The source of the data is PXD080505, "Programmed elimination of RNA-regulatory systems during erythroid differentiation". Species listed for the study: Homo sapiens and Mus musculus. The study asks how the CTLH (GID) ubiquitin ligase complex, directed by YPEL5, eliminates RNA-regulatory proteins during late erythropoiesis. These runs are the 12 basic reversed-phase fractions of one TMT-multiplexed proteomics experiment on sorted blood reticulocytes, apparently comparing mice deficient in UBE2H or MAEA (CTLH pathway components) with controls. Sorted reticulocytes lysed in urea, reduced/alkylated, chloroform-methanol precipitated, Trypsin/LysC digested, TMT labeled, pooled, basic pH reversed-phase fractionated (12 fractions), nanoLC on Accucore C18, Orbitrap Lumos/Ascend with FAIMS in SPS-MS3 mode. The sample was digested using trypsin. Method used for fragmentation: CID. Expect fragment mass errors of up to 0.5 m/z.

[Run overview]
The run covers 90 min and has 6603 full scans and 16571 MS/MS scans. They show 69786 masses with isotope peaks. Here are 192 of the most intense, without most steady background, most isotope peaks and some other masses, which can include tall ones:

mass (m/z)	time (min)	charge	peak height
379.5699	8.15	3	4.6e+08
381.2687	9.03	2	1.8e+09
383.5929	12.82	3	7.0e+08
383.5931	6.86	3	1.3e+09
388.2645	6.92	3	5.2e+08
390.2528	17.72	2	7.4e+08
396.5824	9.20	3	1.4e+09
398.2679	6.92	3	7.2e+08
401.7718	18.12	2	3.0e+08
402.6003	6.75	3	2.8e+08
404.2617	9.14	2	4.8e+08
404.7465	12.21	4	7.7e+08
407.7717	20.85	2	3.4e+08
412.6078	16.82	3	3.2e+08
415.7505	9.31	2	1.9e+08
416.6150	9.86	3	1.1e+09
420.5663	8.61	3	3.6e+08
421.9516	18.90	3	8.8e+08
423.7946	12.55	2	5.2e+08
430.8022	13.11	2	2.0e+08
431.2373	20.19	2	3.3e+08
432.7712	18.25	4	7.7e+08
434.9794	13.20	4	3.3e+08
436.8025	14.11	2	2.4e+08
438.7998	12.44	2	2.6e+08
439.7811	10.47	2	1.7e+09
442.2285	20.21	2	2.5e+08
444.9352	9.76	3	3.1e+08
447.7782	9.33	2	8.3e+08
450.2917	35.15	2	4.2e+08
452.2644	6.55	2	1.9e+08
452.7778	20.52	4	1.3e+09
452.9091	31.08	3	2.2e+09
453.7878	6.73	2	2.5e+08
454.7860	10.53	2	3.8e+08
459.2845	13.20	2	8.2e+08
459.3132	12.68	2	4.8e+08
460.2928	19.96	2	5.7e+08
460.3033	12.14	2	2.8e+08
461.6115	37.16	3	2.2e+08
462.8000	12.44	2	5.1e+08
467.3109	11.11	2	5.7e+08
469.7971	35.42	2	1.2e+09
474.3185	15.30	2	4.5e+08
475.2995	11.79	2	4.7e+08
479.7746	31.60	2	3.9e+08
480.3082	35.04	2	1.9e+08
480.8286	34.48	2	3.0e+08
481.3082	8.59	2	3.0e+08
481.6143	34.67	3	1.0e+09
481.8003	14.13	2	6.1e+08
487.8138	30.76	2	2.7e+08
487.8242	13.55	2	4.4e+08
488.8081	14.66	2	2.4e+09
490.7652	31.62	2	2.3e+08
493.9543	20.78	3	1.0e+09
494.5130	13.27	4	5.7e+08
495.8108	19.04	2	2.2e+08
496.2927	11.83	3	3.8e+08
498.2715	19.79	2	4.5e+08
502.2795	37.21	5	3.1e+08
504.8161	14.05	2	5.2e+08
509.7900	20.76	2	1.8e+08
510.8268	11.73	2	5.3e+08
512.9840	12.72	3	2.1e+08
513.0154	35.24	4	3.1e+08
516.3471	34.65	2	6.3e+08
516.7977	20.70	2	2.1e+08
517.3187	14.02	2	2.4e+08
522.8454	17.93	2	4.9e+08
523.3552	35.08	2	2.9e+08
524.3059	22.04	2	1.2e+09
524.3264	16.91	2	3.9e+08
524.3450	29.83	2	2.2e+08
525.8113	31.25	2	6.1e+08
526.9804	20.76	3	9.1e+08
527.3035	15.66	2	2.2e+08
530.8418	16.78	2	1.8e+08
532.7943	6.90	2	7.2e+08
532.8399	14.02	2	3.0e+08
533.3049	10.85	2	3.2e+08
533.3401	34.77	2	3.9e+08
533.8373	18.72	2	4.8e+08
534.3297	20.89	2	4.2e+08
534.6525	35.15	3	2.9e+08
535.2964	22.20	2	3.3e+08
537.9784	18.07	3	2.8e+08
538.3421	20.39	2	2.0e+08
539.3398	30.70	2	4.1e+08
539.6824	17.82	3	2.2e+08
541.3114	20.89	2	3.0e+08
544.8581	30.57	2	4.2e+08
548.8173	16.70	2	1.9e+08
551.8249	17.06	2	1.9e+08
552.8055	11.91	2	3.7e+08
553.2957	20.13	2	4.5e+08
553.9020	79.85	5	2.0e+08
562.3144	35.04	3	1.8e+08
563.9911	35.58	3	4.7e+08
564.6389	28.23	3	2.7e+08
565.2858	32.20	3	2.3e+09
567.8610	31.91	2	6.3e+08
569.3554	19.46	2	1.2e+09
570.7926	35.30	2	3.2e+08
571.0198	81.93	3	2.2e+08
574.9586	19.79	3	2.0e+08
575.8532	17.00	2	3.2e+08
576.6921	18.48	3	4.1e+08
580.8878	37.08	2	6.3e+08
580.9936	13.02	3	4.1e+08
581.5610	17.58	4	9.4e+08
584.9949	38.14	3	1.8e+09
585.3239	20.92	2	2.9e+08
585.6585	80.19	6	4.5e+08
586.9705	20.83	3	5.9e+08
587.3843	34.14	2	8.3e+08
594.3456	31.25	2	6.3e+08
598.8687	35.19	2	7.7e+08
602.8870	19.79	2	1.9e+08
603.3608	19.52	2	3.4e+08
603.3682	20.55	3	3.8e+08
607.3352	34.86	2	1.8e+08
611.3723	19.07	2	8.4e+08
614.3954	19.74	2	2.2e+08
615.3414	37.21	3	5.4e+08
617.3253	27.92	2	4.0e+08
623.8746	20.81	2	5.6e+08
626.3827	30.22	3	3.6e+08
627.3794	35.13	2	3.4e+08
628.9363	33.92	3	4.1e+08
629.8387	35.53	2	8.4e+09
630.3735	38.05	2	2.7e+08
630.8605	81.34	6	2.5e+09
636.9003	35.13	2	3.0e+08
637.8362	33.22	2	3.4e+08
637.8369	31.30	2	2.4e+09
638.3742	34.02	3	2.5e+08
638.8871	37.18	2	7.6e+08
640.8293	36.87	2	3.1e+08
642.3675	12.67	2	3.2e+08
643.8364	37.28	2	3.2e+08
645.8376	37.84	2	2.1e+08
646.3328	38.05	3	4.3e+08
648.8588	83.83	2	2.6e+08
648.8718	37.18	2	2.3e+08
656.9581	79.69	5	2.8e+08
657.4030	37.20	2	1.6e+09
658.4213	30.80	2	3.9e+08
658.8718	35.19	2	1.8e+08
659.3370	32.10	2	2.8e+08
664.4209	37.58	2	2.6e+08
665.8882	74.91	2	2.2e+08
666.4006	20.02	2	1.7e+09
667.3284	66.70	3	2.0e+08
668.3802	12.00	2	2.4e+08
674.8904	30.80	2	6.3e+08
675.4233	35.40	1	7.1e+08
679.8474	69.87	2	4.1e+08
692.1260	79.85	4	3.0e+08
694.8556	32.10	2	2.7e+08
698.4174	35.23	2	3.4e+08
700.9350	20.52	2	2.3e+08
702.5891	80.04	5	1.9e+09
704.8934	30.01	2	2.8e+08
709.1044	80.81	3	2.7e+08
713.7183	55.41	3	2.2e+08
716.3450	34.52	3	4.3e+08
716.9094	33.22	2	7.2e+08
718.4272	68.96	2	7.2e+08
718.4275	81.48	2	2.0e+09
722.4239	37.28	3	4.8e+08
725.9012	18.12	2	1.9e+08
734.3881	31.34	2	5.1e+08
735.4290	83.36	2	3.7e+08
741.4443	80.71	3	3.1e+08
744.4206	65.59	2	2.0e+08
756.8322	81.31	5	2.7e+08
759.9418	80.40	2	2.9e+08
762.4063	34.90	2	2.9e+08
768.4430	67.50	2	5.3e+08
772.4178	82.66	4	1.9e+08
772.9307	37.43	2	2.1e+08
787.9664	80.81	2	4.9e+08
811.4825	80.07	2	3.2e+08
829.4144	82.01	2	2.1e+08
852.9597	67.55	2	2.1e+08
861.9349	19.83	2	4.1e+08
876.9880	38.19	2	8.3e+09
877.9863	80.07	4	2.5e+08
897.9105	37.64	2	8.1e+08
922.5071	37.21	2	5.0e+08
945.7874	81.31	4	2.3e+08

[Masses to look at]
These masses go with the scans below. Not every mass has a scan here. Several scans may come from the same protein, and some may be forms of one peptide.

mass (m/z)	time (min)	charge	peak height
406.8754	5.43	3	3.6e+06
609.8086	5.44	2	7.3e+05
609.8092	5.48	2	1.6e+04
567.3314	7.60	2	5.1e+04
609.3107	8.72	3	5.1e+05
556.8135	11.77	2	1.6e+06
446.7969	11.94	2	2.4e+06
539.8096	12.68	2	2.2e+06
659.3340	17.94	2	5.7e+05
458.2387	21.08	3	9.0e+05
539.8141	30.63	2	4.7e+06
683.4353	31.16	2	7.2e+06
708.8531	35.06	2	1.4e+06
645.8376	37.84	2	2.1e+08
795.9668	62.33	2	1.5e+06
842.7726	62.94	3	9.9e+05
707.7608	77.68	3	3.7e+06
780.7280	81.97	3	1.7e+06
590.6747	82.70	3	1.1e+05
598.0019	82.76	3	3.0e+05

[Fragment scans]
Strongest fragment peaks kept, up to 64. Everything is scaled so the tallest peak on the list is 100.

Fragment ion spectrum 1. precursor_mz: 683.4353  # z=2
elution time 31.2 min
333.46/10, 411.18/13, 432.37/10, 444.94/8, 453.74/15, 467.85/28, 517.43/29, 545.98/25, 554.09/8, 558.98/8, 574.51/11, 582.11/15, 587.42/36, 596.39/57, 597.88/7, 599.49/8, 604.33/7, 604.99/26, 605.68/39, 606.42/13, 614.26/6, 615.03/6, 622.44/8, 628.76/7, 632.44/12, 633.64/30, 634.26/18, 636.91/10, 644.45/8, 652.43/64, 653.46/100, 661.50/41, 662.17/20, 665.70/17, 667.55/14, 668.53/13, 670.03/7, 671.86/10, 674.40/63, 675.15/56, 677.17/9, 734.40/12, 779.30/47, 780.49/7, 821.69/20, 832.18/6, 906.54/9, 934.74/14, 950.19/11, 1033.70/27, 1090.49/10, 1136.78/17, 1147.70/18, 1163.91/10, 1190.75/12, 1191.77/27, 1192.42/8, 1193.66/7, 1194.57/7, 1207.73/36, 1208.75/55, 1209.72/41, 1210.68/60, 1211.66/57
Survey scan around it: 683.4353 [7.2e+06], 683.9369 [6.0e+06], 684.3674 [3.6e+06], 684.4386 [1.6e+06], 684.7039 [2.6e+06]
ID: (tmt)-K(tmt)FSIVGTR
Confidence: 98%
Peak assignments: 432.37 is y4, 632.44 is y6, 779.30 is y7, 587.42 is b1, 734.40 is b2, 821.69 is b3, 934.74 is b4, 467.85 is b4^2+, 1033.70 is b5, 545.98 is b6^2+, 1191.77 is b7, 596.39 is b7^2+, 614.26 is y6-H2O, 674.40 is p-H2O^2+, 780.49 is y7 iso1

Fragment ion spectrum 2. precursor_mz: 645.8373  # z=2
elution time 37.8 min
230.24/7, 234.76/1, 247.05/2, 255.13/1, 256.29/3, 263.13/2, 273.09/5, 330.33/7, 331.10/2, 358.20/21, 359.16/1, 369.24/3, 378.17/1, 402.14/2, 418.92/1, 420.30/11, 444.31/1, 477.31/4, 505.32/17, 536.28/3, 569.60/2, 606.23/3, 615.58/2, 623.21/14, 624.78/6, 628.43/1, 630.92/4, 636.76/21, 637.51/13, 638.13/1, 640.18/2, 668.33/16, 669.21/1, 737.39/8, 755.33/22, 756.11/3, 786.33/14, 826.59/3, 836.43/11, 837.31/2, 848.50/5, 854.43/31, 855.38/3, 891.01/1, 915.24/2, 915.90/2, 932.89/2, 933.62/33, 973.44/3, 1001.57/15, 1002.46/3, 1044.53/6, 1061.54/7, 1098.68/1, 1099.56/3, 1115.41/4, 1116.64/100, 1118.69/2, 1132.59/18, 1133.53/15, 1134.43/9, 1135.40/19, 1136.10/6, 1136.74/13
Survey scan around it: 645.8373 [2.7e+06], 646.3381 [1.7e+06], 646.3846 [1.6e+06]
ID: (tmt)-QFYSVFDR
Confidence: 99%
Peak assignments: 536.28 is y4, 623.21 is y5, 786.33 is y6, 933.62 is y7, 358.20 is b1, 505.32 is b2, 668.33 is b3, 755.33 is b4, 854.43 is b5, 1001.57 is b6, 1116.64 is b7, 273.09 is y2-NH3, 606.23 is y5-NH3, 737.39 is b4-H2O, 836.43 is b5-H2O, 1099.56 is b7-NH3, 330.33 is a1, 477.31 is a2, 973.44 is a6, 636.76 is p-H2O^2+, 359.16 is b1 iso1, 669.21 is b3 iso1, 855.38 is b5 iso1, 1002.46 is b6 iso1

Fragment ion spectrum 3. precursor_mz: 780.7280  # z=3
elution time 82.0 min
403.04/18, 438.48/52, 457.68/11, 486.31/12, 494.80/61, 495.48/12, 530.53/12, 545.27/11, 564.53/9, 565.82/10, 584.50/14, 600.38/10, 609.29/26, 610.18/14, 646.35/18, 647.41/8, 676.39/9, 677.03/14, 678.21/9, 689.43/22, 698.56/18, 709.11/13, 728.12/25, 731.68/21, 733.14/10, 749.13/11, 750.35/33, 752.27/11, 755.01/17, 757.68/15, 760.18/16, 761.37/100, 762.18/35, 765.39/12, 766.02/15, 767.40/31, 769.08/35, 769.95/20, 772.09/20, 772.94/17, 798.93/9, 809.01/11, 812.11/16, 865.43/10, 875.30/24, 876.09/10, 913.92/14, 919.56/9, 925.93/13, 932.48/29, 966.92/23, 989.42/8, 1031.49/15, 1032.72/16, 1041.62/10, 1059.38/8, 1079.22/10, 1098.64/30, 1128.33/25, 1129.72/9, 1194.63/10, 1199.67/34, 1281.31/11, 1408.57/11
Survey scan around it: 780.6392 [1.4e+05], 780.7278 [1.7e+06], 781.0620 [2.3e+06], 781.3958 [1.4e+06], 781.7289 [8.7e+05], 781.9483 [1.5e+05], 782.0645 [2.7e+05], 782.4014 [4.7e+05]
ID: (tmt)-DSLMQALASYVC(cam)YPHSLR
Confidence: 99%
Peak assignments: 609.29 is y5, 932.48 is y7, 1031.49 is y8, 1194.63 is y9, 677.03 is y11^2+, 733.14 is y12^2+, 769.08 is y13^2+, 545.27 is b3, 676.39 is b4, 875.30 is b6, 438.48 is b6^2+, 494.80 is b7^2+, 1059.38 is b8, 1408.57 is b11, 646.35 is b10-H2O^2+, 610.18 is y5 iso1

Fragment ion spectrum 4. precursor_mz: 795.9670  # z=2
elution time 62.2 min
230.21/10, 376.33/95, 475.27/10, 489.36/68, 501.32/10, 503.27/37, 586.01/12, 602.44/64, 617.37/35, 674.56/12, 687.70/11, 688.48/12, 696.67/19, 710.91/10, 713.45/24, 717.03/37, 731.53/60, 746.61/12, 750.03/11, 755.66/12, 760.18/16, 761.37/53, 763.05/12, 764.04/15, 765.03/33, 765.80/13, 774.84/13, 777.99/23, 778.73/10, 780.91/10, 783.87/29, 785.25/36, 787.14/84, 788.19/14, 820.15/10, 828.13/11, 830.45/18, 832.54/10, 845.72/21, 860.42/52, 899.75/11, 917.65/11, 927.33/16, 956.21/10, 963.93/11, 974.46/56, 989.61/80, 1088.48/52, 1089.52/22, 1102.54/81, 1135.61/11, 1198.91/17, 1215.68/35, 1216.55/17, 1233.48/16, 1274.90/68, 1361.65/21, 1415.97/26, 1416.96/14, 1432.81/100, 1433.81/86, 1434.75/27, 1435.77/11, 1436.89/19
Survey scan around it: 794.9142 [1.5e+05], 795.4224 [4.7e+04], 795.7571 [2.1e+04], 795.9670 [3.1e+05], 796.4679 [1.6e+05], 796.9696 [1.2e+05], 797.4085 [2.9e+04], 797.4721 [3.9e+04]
ID: (tmt)-SWNGSVEILK(tmt)
Confidence: 99%
Peak assignments: 376.33 is y1, 489.36 is y2, 602.44 is y3, 731.53 is y4, 830.45 is y5, 917.65 is y6, 974.46 is y7, 1088.48 is y8, 1274.90 is y9, 503.27 is b2, 617.37 is b3, 761.37 is b5, 860.42 is b6, 989.61 is b7, 1102.54 is b8, 1215.68 is b9, 713.45 is y4-H2O, 475.27 is a2, 787.14 is p-H2O^2+, 1089.52 is y8 iso1, 1216.55 is b9 iso1

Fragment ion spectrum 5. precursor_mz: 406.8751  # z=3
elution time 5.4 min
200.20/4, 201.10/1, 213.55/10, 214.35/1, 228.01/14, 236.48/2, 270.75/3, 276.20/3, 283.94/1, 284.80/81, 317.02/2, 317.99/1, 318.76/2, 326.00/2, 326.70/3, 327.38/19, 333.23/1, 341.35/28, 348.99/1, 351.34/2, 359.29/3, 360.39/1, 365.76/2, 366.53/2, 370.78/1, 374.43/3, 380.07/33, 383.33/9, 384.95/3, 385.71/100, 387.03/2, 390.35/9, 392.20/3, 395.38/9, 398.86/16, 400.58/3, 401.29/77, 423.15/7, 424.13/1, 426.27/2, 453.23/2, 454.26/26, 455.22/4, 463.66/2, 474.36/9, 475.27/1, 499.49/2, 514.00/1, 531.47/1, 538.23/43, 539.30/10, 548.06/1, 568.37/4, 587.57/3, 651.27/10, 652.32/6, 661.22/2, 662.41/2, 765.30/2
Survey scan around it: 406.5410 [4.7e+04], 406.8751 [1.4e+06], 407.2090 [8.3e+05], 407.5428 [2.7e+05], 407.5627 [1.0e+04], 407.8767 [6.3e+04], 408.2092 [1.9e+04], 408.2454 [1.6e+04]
ID: (tmt)-SHNLDM(ox)TR
Confidence: 98%
Peak assignments: 276.20 is y2, 423.15 is y3, 538.23 is y4, 651.27 is y5, 383.33 is y6^2+, 454.26 is b2, 568.37 is b3, 284.80 is b3^2+, 341.35 is b4^2+, 398.86 is b5^2+, 424.13 is y3 iso1, 455.22 is b2 iso1, 539.30 is y4 iso1

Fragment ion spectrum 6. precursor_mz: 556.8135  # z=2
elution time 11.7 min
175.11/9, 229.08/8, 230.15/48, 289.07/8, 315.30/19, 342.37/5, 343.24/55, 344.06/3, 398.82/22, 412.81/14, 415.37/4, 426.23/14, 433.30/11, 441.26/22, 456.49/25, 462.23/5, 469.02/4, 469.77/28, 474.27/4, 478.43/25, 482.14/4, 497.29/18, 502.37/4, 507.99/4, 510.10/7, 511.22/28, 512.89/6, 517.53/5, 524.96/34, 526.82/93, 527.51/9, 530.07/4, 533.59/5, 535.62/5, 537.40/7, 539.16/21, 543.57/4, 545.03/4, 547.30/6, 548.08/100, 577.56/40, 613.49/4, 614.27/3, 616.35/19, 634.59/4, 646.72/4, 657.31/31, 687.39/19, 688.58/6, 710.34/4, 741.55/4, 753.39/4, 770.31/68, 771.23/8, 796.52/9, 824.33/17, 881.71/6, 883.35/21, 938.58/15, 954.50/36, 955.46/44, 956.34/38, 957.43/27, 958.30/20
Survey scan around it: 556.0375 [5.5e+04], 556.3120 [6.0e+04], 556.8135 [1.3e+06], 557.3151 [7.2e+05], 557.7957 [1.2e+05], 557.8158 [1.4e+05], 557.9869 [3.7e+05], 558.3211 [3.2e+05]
ID: (tmt)-ILC(cam)AHGGR
Confidence: 99%
Peak assignments: 175.11 is y1, 289.07 is y3, 426.23 is y4, 497.29 is y5, 657.31 is y6, 770.31 is y7, 343.24 is b1, 456.49 is b2, 616.35 is b3, 687.39 is b4, 824.33 is b5, 412.81 is b5^2+, 441.26 is b6^2+, 938.58 is b7, 469.77 is b7^2+, 753.39 is y7-NH3, 315.30 is a1, 548.08 is p-H2O^2+, 688.58 is b4 iso1, 771.23 is y7 iso1

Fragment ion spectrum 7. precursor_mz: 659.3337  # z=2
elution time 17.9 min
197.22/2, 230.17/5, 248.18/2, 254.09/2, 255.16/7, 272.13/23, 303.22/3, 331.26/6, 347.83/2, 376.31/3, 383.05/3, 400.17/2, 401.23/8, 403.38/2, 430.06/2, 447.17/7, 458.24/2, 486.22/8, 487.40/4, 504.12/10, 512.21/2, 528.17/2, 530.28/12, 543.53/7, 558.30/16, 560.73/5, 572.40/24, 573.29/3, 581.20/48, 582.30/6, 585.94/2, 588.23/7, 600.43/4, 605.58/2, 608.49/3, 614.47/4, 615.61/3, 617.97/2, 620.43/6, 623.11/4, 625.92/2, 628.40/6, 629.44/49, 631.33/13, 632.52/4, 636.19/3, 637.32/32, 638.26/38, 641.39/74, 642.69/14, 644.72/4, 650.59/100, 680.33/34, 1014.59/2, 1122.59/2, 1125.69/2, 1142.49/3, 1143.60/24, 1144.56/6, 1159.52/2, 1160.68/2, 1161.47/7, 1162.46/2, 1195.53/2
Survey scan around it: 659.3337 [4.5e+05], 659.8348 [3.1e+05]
ID: (tmt)-TVIDYNGER and a sodium ion in place of a proton (+21.982 Da), position not fixed by the fragments
Confidence: 90%
Peak assignments: 638.26 is y5, 331.26 is b1, 543.53 is b3, 680.33 is b4, 1014.59 is b7, 1143.60 is b8, 458.24 is y4-NH3, 620.43 is y5-H2O, 1125.69 is b8-H2O, 303.22 is a1, 650.59 is p-H2O^2+, 1144.56 is b8 iso1

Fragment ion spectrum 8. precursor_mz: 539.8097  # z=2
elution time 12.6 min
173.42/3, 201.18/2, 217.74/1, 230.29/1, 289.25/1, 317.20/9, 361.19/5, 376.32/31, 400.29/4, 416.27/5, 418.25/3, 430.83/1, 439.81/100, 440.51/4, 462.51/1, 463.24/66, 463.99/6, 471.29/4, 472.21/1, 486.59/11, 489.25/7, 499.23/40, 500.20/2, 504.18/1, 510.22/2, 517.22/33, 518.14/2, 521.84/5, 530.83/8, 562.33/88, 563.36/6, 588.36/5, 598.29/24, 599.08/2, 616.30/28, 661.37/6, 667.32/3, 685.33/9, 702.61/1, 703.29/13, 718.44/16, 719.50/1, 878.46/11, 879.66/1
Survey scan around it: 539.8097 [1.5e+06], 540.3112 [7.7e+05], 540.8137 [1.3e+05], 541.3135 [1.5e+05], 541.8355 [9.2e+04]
ID: TVC(cam)GVVSK(tmt)
Confidence: 99%
Peak assignments: 376.32 is y1, 463.24 is y2, 562.33 is y3, 661.37 is y4, 718.44 is y5, 878.46 is y6, 439.81 is y6^2+, 361.19 is b3, 418.25 is b4, 517.22 is b5, 616.30 is b6, 703.29 is b7, 499.23 is b5-H2O, 598.29 is b6-H2O, 685.33 is b7-H2O, 588.36 is a6, 530.83 is p-H2O^2+, 518.14 is b5 iso1, 563.36 is y3 iso1, 719.50 is y5 iso1, 879.66 is y6 iso1

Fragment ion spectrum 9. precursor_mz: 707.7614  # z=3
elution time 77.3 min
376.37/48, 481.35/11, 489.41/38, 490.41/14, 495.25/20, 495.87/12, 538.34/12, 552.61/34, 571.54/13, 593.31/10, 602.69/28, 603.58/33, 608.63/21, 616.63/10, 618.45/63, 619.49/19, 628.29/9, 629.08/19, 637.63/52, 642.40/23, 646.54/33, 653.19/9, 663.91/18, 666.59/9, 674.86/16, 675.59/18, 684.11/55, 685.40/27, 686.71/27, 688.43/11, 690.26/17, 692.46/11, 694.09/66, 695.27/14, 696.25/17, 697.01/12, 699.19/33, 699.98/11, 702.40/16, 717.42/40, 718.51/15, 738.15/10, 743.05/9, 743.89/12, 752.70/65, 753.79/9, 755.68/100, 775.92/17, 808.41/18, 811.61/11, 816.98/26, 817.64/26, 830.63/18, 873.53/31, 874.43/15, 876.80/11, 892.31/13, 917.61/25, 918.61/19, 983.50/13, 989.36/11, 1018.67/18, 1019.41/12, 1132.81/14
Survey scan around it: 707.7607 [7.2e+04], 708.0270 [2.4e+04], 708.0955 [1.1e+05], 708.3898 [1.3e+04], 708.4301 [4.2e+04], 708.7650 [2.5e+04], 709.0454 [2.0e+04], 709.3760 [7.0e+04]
ID: (tmt)-LVEALPHNTSLVELK(tmt)
Confidence: 99%
Peak assignments: 376.37 is y1, 489.41 is y2, 618.45 is y3, 717.42 is y4, 830.63 is y5, 917.61 is y6, 1018.67 is y7, 1132.81 is y8, 684.11 is y10^2+, 775.92 is y12^2+, 642.40 is b4, 755.68 is b5, 552.61 is b8^2+, 646.54 is b10^2+, 752.70 is b12^2+, 816.98 is b13^2+, 873.53 is b14^2+, 637.63 is b10-H2O^2+, 694.09 is b11-H2O^2+, 490.41 is y2 iso1, 619.49 is y3 iso1, 718.51 is y4 iso1, 918.61 is y6 iso1

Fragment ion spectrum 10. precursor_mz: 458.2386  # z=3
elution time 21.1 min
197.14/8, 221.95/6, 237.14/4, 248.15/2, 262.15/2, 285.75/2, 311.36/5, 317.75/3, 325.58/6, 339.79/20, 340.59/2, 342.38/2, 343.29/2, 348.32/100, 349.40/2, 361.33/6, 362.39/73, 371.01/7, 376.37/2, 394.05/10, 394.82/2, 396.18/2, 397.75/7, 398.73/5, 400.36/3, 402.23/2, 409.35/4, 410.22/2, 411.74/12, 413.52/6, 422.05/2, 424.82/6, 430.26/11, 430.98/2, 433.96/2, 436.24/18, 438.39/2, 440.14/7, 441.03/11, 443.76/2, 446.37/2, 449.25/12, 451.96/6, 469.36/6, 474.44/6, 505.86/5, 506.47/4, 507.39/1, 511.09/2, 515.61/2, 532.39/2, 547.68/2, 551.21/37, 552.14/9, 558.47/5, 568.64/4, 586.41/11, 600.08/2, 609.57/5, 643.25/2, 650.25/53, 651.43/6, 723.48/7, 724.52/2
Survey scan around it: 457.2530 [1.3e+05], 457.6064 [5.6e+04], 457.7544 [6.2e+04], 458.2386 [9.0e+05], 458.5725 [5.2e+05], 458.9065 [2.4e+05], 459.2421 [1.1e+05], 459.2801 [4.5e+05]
ID: (tmt)-LGWHVDC(cam)TR
Confidence: 98%
Peak assignments: 436.24 is y3, 551.21 is y4, 650.25 is y5, 394.05 is y6^2+, 343.29 is b1, 400.36 is b2, 586.41 is b3, 723.48 is b4, 362.39 is b4^2+, 411.74 is b5^2+, 469.36 is b6^2+, 558.47 is a3, 552.14 is y4 iso1, 651.43 is y5 iso1, 724.52 is b4 iso1

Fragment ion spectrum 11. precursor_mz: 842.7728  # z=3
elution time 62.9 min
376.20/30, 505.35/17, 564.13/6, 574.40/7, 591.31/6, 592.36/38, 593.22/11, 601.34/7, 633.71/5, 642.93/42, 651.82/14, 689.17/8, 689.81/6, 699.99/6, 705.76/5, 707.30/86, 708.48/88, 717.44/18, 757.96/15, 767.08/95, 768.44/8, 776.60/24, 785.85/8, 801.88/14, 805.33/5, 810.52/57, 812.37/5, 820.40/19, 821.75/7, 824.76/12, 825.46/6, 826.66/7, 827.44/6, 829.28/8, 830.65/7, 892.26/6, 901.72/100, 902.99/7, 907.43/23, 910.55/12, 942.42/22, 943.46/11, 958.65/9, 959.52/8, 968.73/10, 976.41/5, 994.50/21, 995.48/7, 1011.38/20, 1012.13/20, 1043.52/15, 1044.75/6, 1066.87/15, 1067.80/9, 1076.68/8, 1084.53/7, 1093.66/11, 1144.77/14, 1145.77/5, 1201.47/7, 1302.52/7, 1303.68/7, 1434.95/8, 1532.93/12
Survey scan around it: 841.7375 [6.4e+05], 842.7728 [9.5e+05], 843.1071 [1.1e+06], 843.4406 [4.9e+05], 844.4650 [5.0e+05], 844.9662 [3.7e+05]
ID: (tmt)-IADGNEITTGTMVSSIDSEK(tmt)
Confidence: 99%
Peak assignments: 376.20 is y1, 505.35 is y2, 592.36 is y3, 707.30 is y4, 820.40 is y5, 907.43 is y6, 994.50 is y7, 1093.66 is y8, 829.28 is b6, 942.42 is b7, 1043.52 is b8, 1201.47 is b10, 601.34 is b10^2+, 1302.52 is b11, 651.82 is b11^2+, 717.44 is b12^2+, 767.08 is b13^2+, 810.52 is b14^2+, 910.55 is b16^2+, 1011.38 is b18^2+, 574.40 is y3-H2O, 976.41 is y7-H2O, 812.37 is b6-NH3, 642.93 is b11-H2O^2+, 708.48 is b12-H2O^2+, 757.96 is b13-H2O^2+, 901.72 is b16-H2O^2+, 801.88 is b14-H2O^2+ or b14-NH3^2+, 593.22 is y3 iso1, 943.46 is b7 iso1, 995.48 is y7 iso1, 1303.68 is b11 iso1

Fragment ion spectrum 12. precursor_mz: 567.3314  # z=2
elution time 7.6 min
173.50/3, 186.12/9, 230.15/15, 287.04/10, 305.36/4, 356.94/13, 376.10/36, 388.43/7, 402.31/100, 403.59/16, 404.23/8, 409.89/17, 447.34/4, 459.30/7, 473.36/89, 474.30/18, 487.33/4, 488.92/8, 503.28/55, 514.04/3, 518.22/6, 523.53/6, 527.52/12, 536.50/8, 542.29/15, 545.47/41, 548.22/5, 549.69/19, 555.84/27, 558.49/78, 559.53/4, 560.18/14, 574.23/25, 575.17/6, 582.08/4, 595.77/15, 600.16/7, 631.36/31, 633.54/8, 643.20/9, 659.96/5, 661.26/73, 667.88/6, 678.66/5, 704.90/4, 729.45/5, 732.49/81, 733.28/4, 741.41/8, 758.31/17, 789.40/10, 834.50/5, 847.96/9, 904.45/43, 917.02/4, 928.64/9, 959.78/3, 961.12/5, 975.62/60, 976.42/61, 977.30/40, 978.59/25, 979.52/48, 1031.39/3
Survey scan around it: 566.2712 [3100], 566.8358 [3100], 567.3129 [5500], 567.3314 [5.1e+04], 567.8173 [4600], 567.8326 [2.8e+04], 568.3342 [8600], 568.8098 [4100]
ID: (tmt)-GDTASPK(tmt)
Confidence: 99%
Peak assignments: 376.10 is y1, 473.36 is y2, 560.18 is y3, 631.36 is y4, 732.49 is y5, 287.04 is b1, 402.31 is b2, 503.28 is b3, 574.23 is b4, 661.26 is b5, 758.31 is b6, 542.29 is y3-H2O, 643.20 is b5-H2O, 558.49 is p-H2O^2+, 474.30 is y2 iso1, 575.17 is b4 iso1

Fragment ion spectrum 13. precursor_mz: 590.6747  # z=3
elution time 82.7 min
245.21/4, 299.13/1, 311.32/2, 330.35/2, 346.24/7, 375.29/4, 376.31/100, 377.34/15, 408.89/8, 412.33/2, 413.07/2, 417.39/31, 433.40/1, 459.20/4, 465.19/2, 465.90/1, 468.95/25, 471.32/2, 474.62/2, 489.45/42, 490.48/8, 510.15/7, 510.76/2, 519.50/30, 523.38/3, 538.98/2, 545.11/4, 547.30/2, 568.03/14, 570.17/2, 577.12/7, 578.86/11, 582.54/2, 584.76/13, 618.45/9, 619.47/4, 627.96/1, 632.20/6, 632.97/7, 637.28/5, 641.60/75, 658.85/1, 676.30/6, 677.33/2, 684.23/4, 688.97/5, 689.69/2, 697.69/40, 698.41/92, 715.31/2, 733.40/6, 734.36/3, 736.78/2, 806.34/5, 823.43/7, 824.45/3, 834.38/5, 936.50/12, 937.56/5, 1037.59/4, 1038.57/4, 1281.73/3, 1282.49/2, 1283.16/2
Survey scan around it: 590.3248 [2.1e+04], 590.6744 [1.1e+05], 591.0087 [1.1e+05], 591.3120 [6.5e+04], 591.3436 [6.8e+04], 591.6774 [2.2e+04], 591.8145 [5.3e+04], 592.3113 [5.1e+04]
ID: (tmt)-AFVEFLTDEIK(tmt)
Confidence: 99%
Peak assignments: 376.31 is y1, 489.45 is y2, 245.21 is y2^2+, 618.45 is y3, 733.40 is y4, 834.38 is y5, 417.39 is y5^2+, 547.30 is b3, 676.30 is b4, 823.43 is b5, 412.33 is b5^2+, 936.50 is b6, 468.95 is b6^2+, 1037.59 is b7, 519.50 is b7^2+, 1281.73 is b9, 641.60 is b9^2+, 697.69 is b10^2+, 715.31 is y4-H2O, 408.89 is y5-H2O^2+, 568.03 is b8-H2O^2+, 688.97 is b10-H2O^2+, 584.76 is p-H2O^3+, 377.34 is y1 iso1, 490.48 is y2 iso1, 619.47 is y3 iso1, 677.33 is b4 iso1, 734.36 is y4 iso1, 824.45 is b5 iso1, 937.56 is b6 iso1

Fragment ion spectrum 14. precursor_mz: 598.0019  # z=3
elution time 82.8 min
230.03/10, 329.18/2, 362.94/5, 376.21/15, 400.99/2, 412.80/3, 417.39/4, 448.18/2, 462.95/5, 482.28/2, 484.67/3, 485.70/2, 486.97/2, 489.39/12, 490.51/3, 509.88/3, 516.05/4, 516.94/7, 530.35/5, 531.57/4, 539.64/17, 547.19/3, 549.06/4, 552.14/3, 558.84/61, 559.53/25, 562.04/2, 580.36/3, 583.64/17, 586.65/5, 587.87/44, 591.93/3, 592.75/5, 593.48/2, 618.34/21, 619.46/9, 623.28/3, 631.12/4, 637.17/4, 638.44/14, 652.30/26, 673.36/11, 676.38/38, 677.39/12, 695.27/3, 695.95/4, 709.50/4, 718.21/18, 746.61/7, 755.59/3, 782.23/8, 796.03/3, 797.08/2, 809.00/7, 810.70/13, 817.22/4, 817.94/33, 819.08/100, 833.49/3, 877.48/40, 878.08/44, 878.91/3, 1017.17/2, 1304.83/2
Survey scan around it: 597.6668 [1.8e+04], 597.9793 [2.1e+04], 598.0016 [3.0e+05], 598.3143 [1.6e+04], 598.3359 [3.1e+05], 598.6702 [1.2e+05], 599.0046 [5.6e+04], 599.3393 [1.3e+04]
Against scan 13, this peptide measures about 21.98 Da heavier. Recurring here: scan 13's b3, b4, y1, y2 and y3. Moved by the same mass, divided by the ion's charge: scan 13's b9^2+ to 652.30.
ID: (tmt)-AFVEFLTDEIK(tmt), carrying a sodium ion in place of a proton (+21.982 Da) at an undetermined site
Confidence: 90%
Peak assignments: 376.21 is y1, 489.39 is y2, 618.34 is y3, 558.84 is y7^2+, 623.28 is y8^2+, 673.36 is y9^2+, 746.61 is y10^2+, 448.18 is b2, 547.19 is b3, 676.38 is b4, 587.87 is b8^2+, 652.30 is b9^2+, 490.51 is y2 iso1, 619.46 is y3 iso1, 677.39 is b4 iso1

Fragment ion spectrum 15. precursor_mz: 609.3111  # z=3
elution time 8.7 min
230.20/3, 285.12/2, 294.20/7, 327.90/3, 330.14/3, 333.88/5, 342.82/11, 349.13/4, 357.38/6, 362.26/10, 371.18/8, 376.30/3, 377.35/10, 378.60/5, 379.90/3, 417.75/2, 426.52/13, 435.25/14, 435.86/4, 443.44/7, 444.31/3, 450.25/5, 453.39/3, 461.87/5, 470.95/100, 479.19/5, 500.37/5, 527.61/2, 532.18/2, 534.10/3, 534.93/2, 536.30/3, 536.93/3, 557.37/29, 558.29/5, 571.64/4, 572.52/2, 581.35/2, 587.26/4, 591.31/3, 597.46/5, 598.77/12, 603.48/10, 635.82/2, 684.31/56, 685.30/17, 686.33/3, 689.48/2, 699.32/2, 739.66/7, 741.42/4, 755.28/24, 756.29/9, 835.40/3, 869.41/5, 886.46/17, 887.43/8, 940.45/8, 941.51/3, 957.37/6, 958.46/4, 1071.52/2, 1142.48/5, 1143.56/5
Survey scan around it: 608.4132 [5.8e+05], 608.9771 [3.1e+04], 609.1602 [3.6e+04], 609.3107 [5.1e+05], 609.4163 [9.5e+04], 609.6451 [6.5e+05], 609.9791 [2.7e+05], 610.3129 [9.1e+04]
ID: (tmt)-AAAGGPSQAMAPHTSSR
Confidence: 99%
Peak assignments: 349.13 is y3, 450.25 is y4, 587.26 is y5, 684.31 is y6, 342.82 is y6^2+, 755.28 is y7, 886.46 is y8, 957.37 is y9, 479.19 is y9^2+, 500.37 is b4, 557.37 is b5, 741.42 is b7, 371.18 is b7^2+, 869.41 is b8, 940.45 is b9, 470.95 is b9^2+, 1071.52 is b10, 536.30 is b10^2+, 1142.48 is b11, 603.48 is p-H2O^3+, 558.29 is b5 iso1, 685.30 is y6 iso1, 756.29 is y7 iso1, 887.43 is y8 iso1, 941.51 is b9 iso1, 958.46 is y9 iso1

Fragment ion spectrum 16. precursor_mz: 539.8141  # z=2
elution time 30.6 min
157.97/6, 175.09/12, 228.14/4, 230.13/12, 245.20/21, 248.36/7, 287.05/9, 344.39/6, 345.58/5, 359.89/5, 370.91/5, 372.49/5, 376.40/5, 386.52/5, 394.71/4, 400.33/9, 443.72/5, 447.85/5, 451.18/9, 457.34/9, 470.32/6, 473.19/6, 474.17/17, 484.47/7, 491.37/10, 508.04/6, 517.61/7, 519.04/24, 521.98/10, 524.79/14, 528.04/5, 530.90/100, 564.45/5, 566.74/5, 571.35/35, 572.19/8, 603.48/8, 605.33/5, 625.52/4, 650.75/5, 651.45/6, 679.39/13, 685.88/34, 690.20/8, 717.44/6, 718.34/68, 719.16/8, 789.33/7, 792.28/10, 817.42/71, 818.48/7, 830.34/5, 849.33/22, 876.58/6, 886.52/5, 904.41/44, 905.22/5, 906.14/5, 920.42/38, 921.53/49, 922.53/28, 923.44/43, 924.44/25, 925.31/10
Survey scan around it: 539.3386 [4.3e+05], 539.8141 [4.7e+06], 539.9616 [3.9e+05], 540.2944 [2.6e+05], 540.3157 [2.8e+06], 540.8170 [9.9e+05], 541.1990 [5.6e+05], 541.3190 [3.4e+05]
ID: (tmt)-GLGNFVSR
Confidence: 99%
Peak assignments: 175.09 is y1, 679.39 is y6, 792.28 is y7, 287.05 is b1, 400.33 is b2, 457.34 is b3, 571.35 is b4, 718.34 is b5, 817.42 is b6, 904.41 is b7, 157.97 is y1-NH3, 245.20 is y2-NH3, 605.33 is y5-NH3, 886.52 is b7-H2O, 530.90 is p-H2O^2+, 572.19 is b4 iso1, 719.16 is b5 iso1, 818.48 is b6 iso1, 905.22 is b7 iso1

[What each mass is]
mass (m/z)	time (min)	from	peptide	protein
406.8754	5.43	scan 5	(tmt)-SHNLDM(ox)TR	Ctse
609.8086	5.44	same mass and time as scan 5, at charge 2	(tmt)-SHNLDM(ox)TR	Ctse
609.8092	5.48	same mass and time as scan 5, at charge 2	(tmt)-SHNLDM(ox)TR	Ctse
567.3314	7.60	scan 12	(tmt)-GDTASPK(tmt)	P4hb
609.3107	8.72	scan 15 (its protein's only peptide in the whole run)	(tmt)-AAAGGPSQAMAPHTSSR	Ppip5k2 (rests on one peptide)
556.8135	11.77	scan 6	(tmt)-ILC(cam)AHGGR	Zc3hav1
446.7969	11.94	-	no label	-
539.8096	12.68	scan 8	TVC(cam)GVVSK(tmt)	Hk1
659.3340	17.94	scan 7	(tmt)-TVIDYNGER with a sodium ion in place of a proton (+21.982 Da) (unlocalised)	P4hb
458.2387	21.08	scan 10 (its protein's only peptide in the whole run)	(tmt)-LGWHVDC(cam)TR	Paqr9 (rests on one peptide)
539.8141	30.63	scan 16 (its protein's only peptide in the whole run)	(tmt)-GLGNFVSR	Gpr155 (rests on one peptide)
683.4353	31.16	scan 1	(tmt)-K(tmt)FSIVGTR	Tmod1
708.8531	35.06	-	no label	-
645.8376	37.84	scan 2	(tmt)-QFYSVFDR	Ctse
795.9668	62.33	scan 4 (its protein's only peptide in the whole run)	(tmt)-SWNGSVEILK(tmt)	TGM3 (rests on one peptide)
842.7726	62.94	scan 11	(tmt)-IADGNEITTGTMVSSIDSEK(tmt)	Ptpn12
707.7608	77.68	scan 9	(tmt)-LVEALPHNTSLVELK(tmt)	Tmod1
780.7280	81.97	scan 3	(tmt)-DSLMQALASYVC(cam)YPHSLR	Rnf123
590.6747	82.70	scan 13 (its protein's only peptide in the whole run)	(tmt)-AFVEFLTDEIK(tmt)	C1qbp (rests on one peptide)
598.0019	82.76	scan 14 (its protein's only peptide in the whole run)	(tmt)-AFVEFLTDEIK(tmt) and a sodium ion in place of a proton (+21.982 Da), position not fixed by the fragments	C1qbp (rests on one peptide)

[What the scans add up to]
- Scans 1 and 9: 2 peptides of Tropomodulin-1 (Tmod1, P49813). These scans cover residues 228-235 and 272-286 of its 359 residues.
- Scans 2 and 5: 2 peptides of Cathepsin E (Ctse, P70269). These scans cover residues 49-56 and 378-385 of its 397 residues.
- Scans 7 and 12: 2 peptides of Protein disulfide-isomerase (P4hb, P09103). These scans cover residues 110-116 and 455-463 of its 509 residues.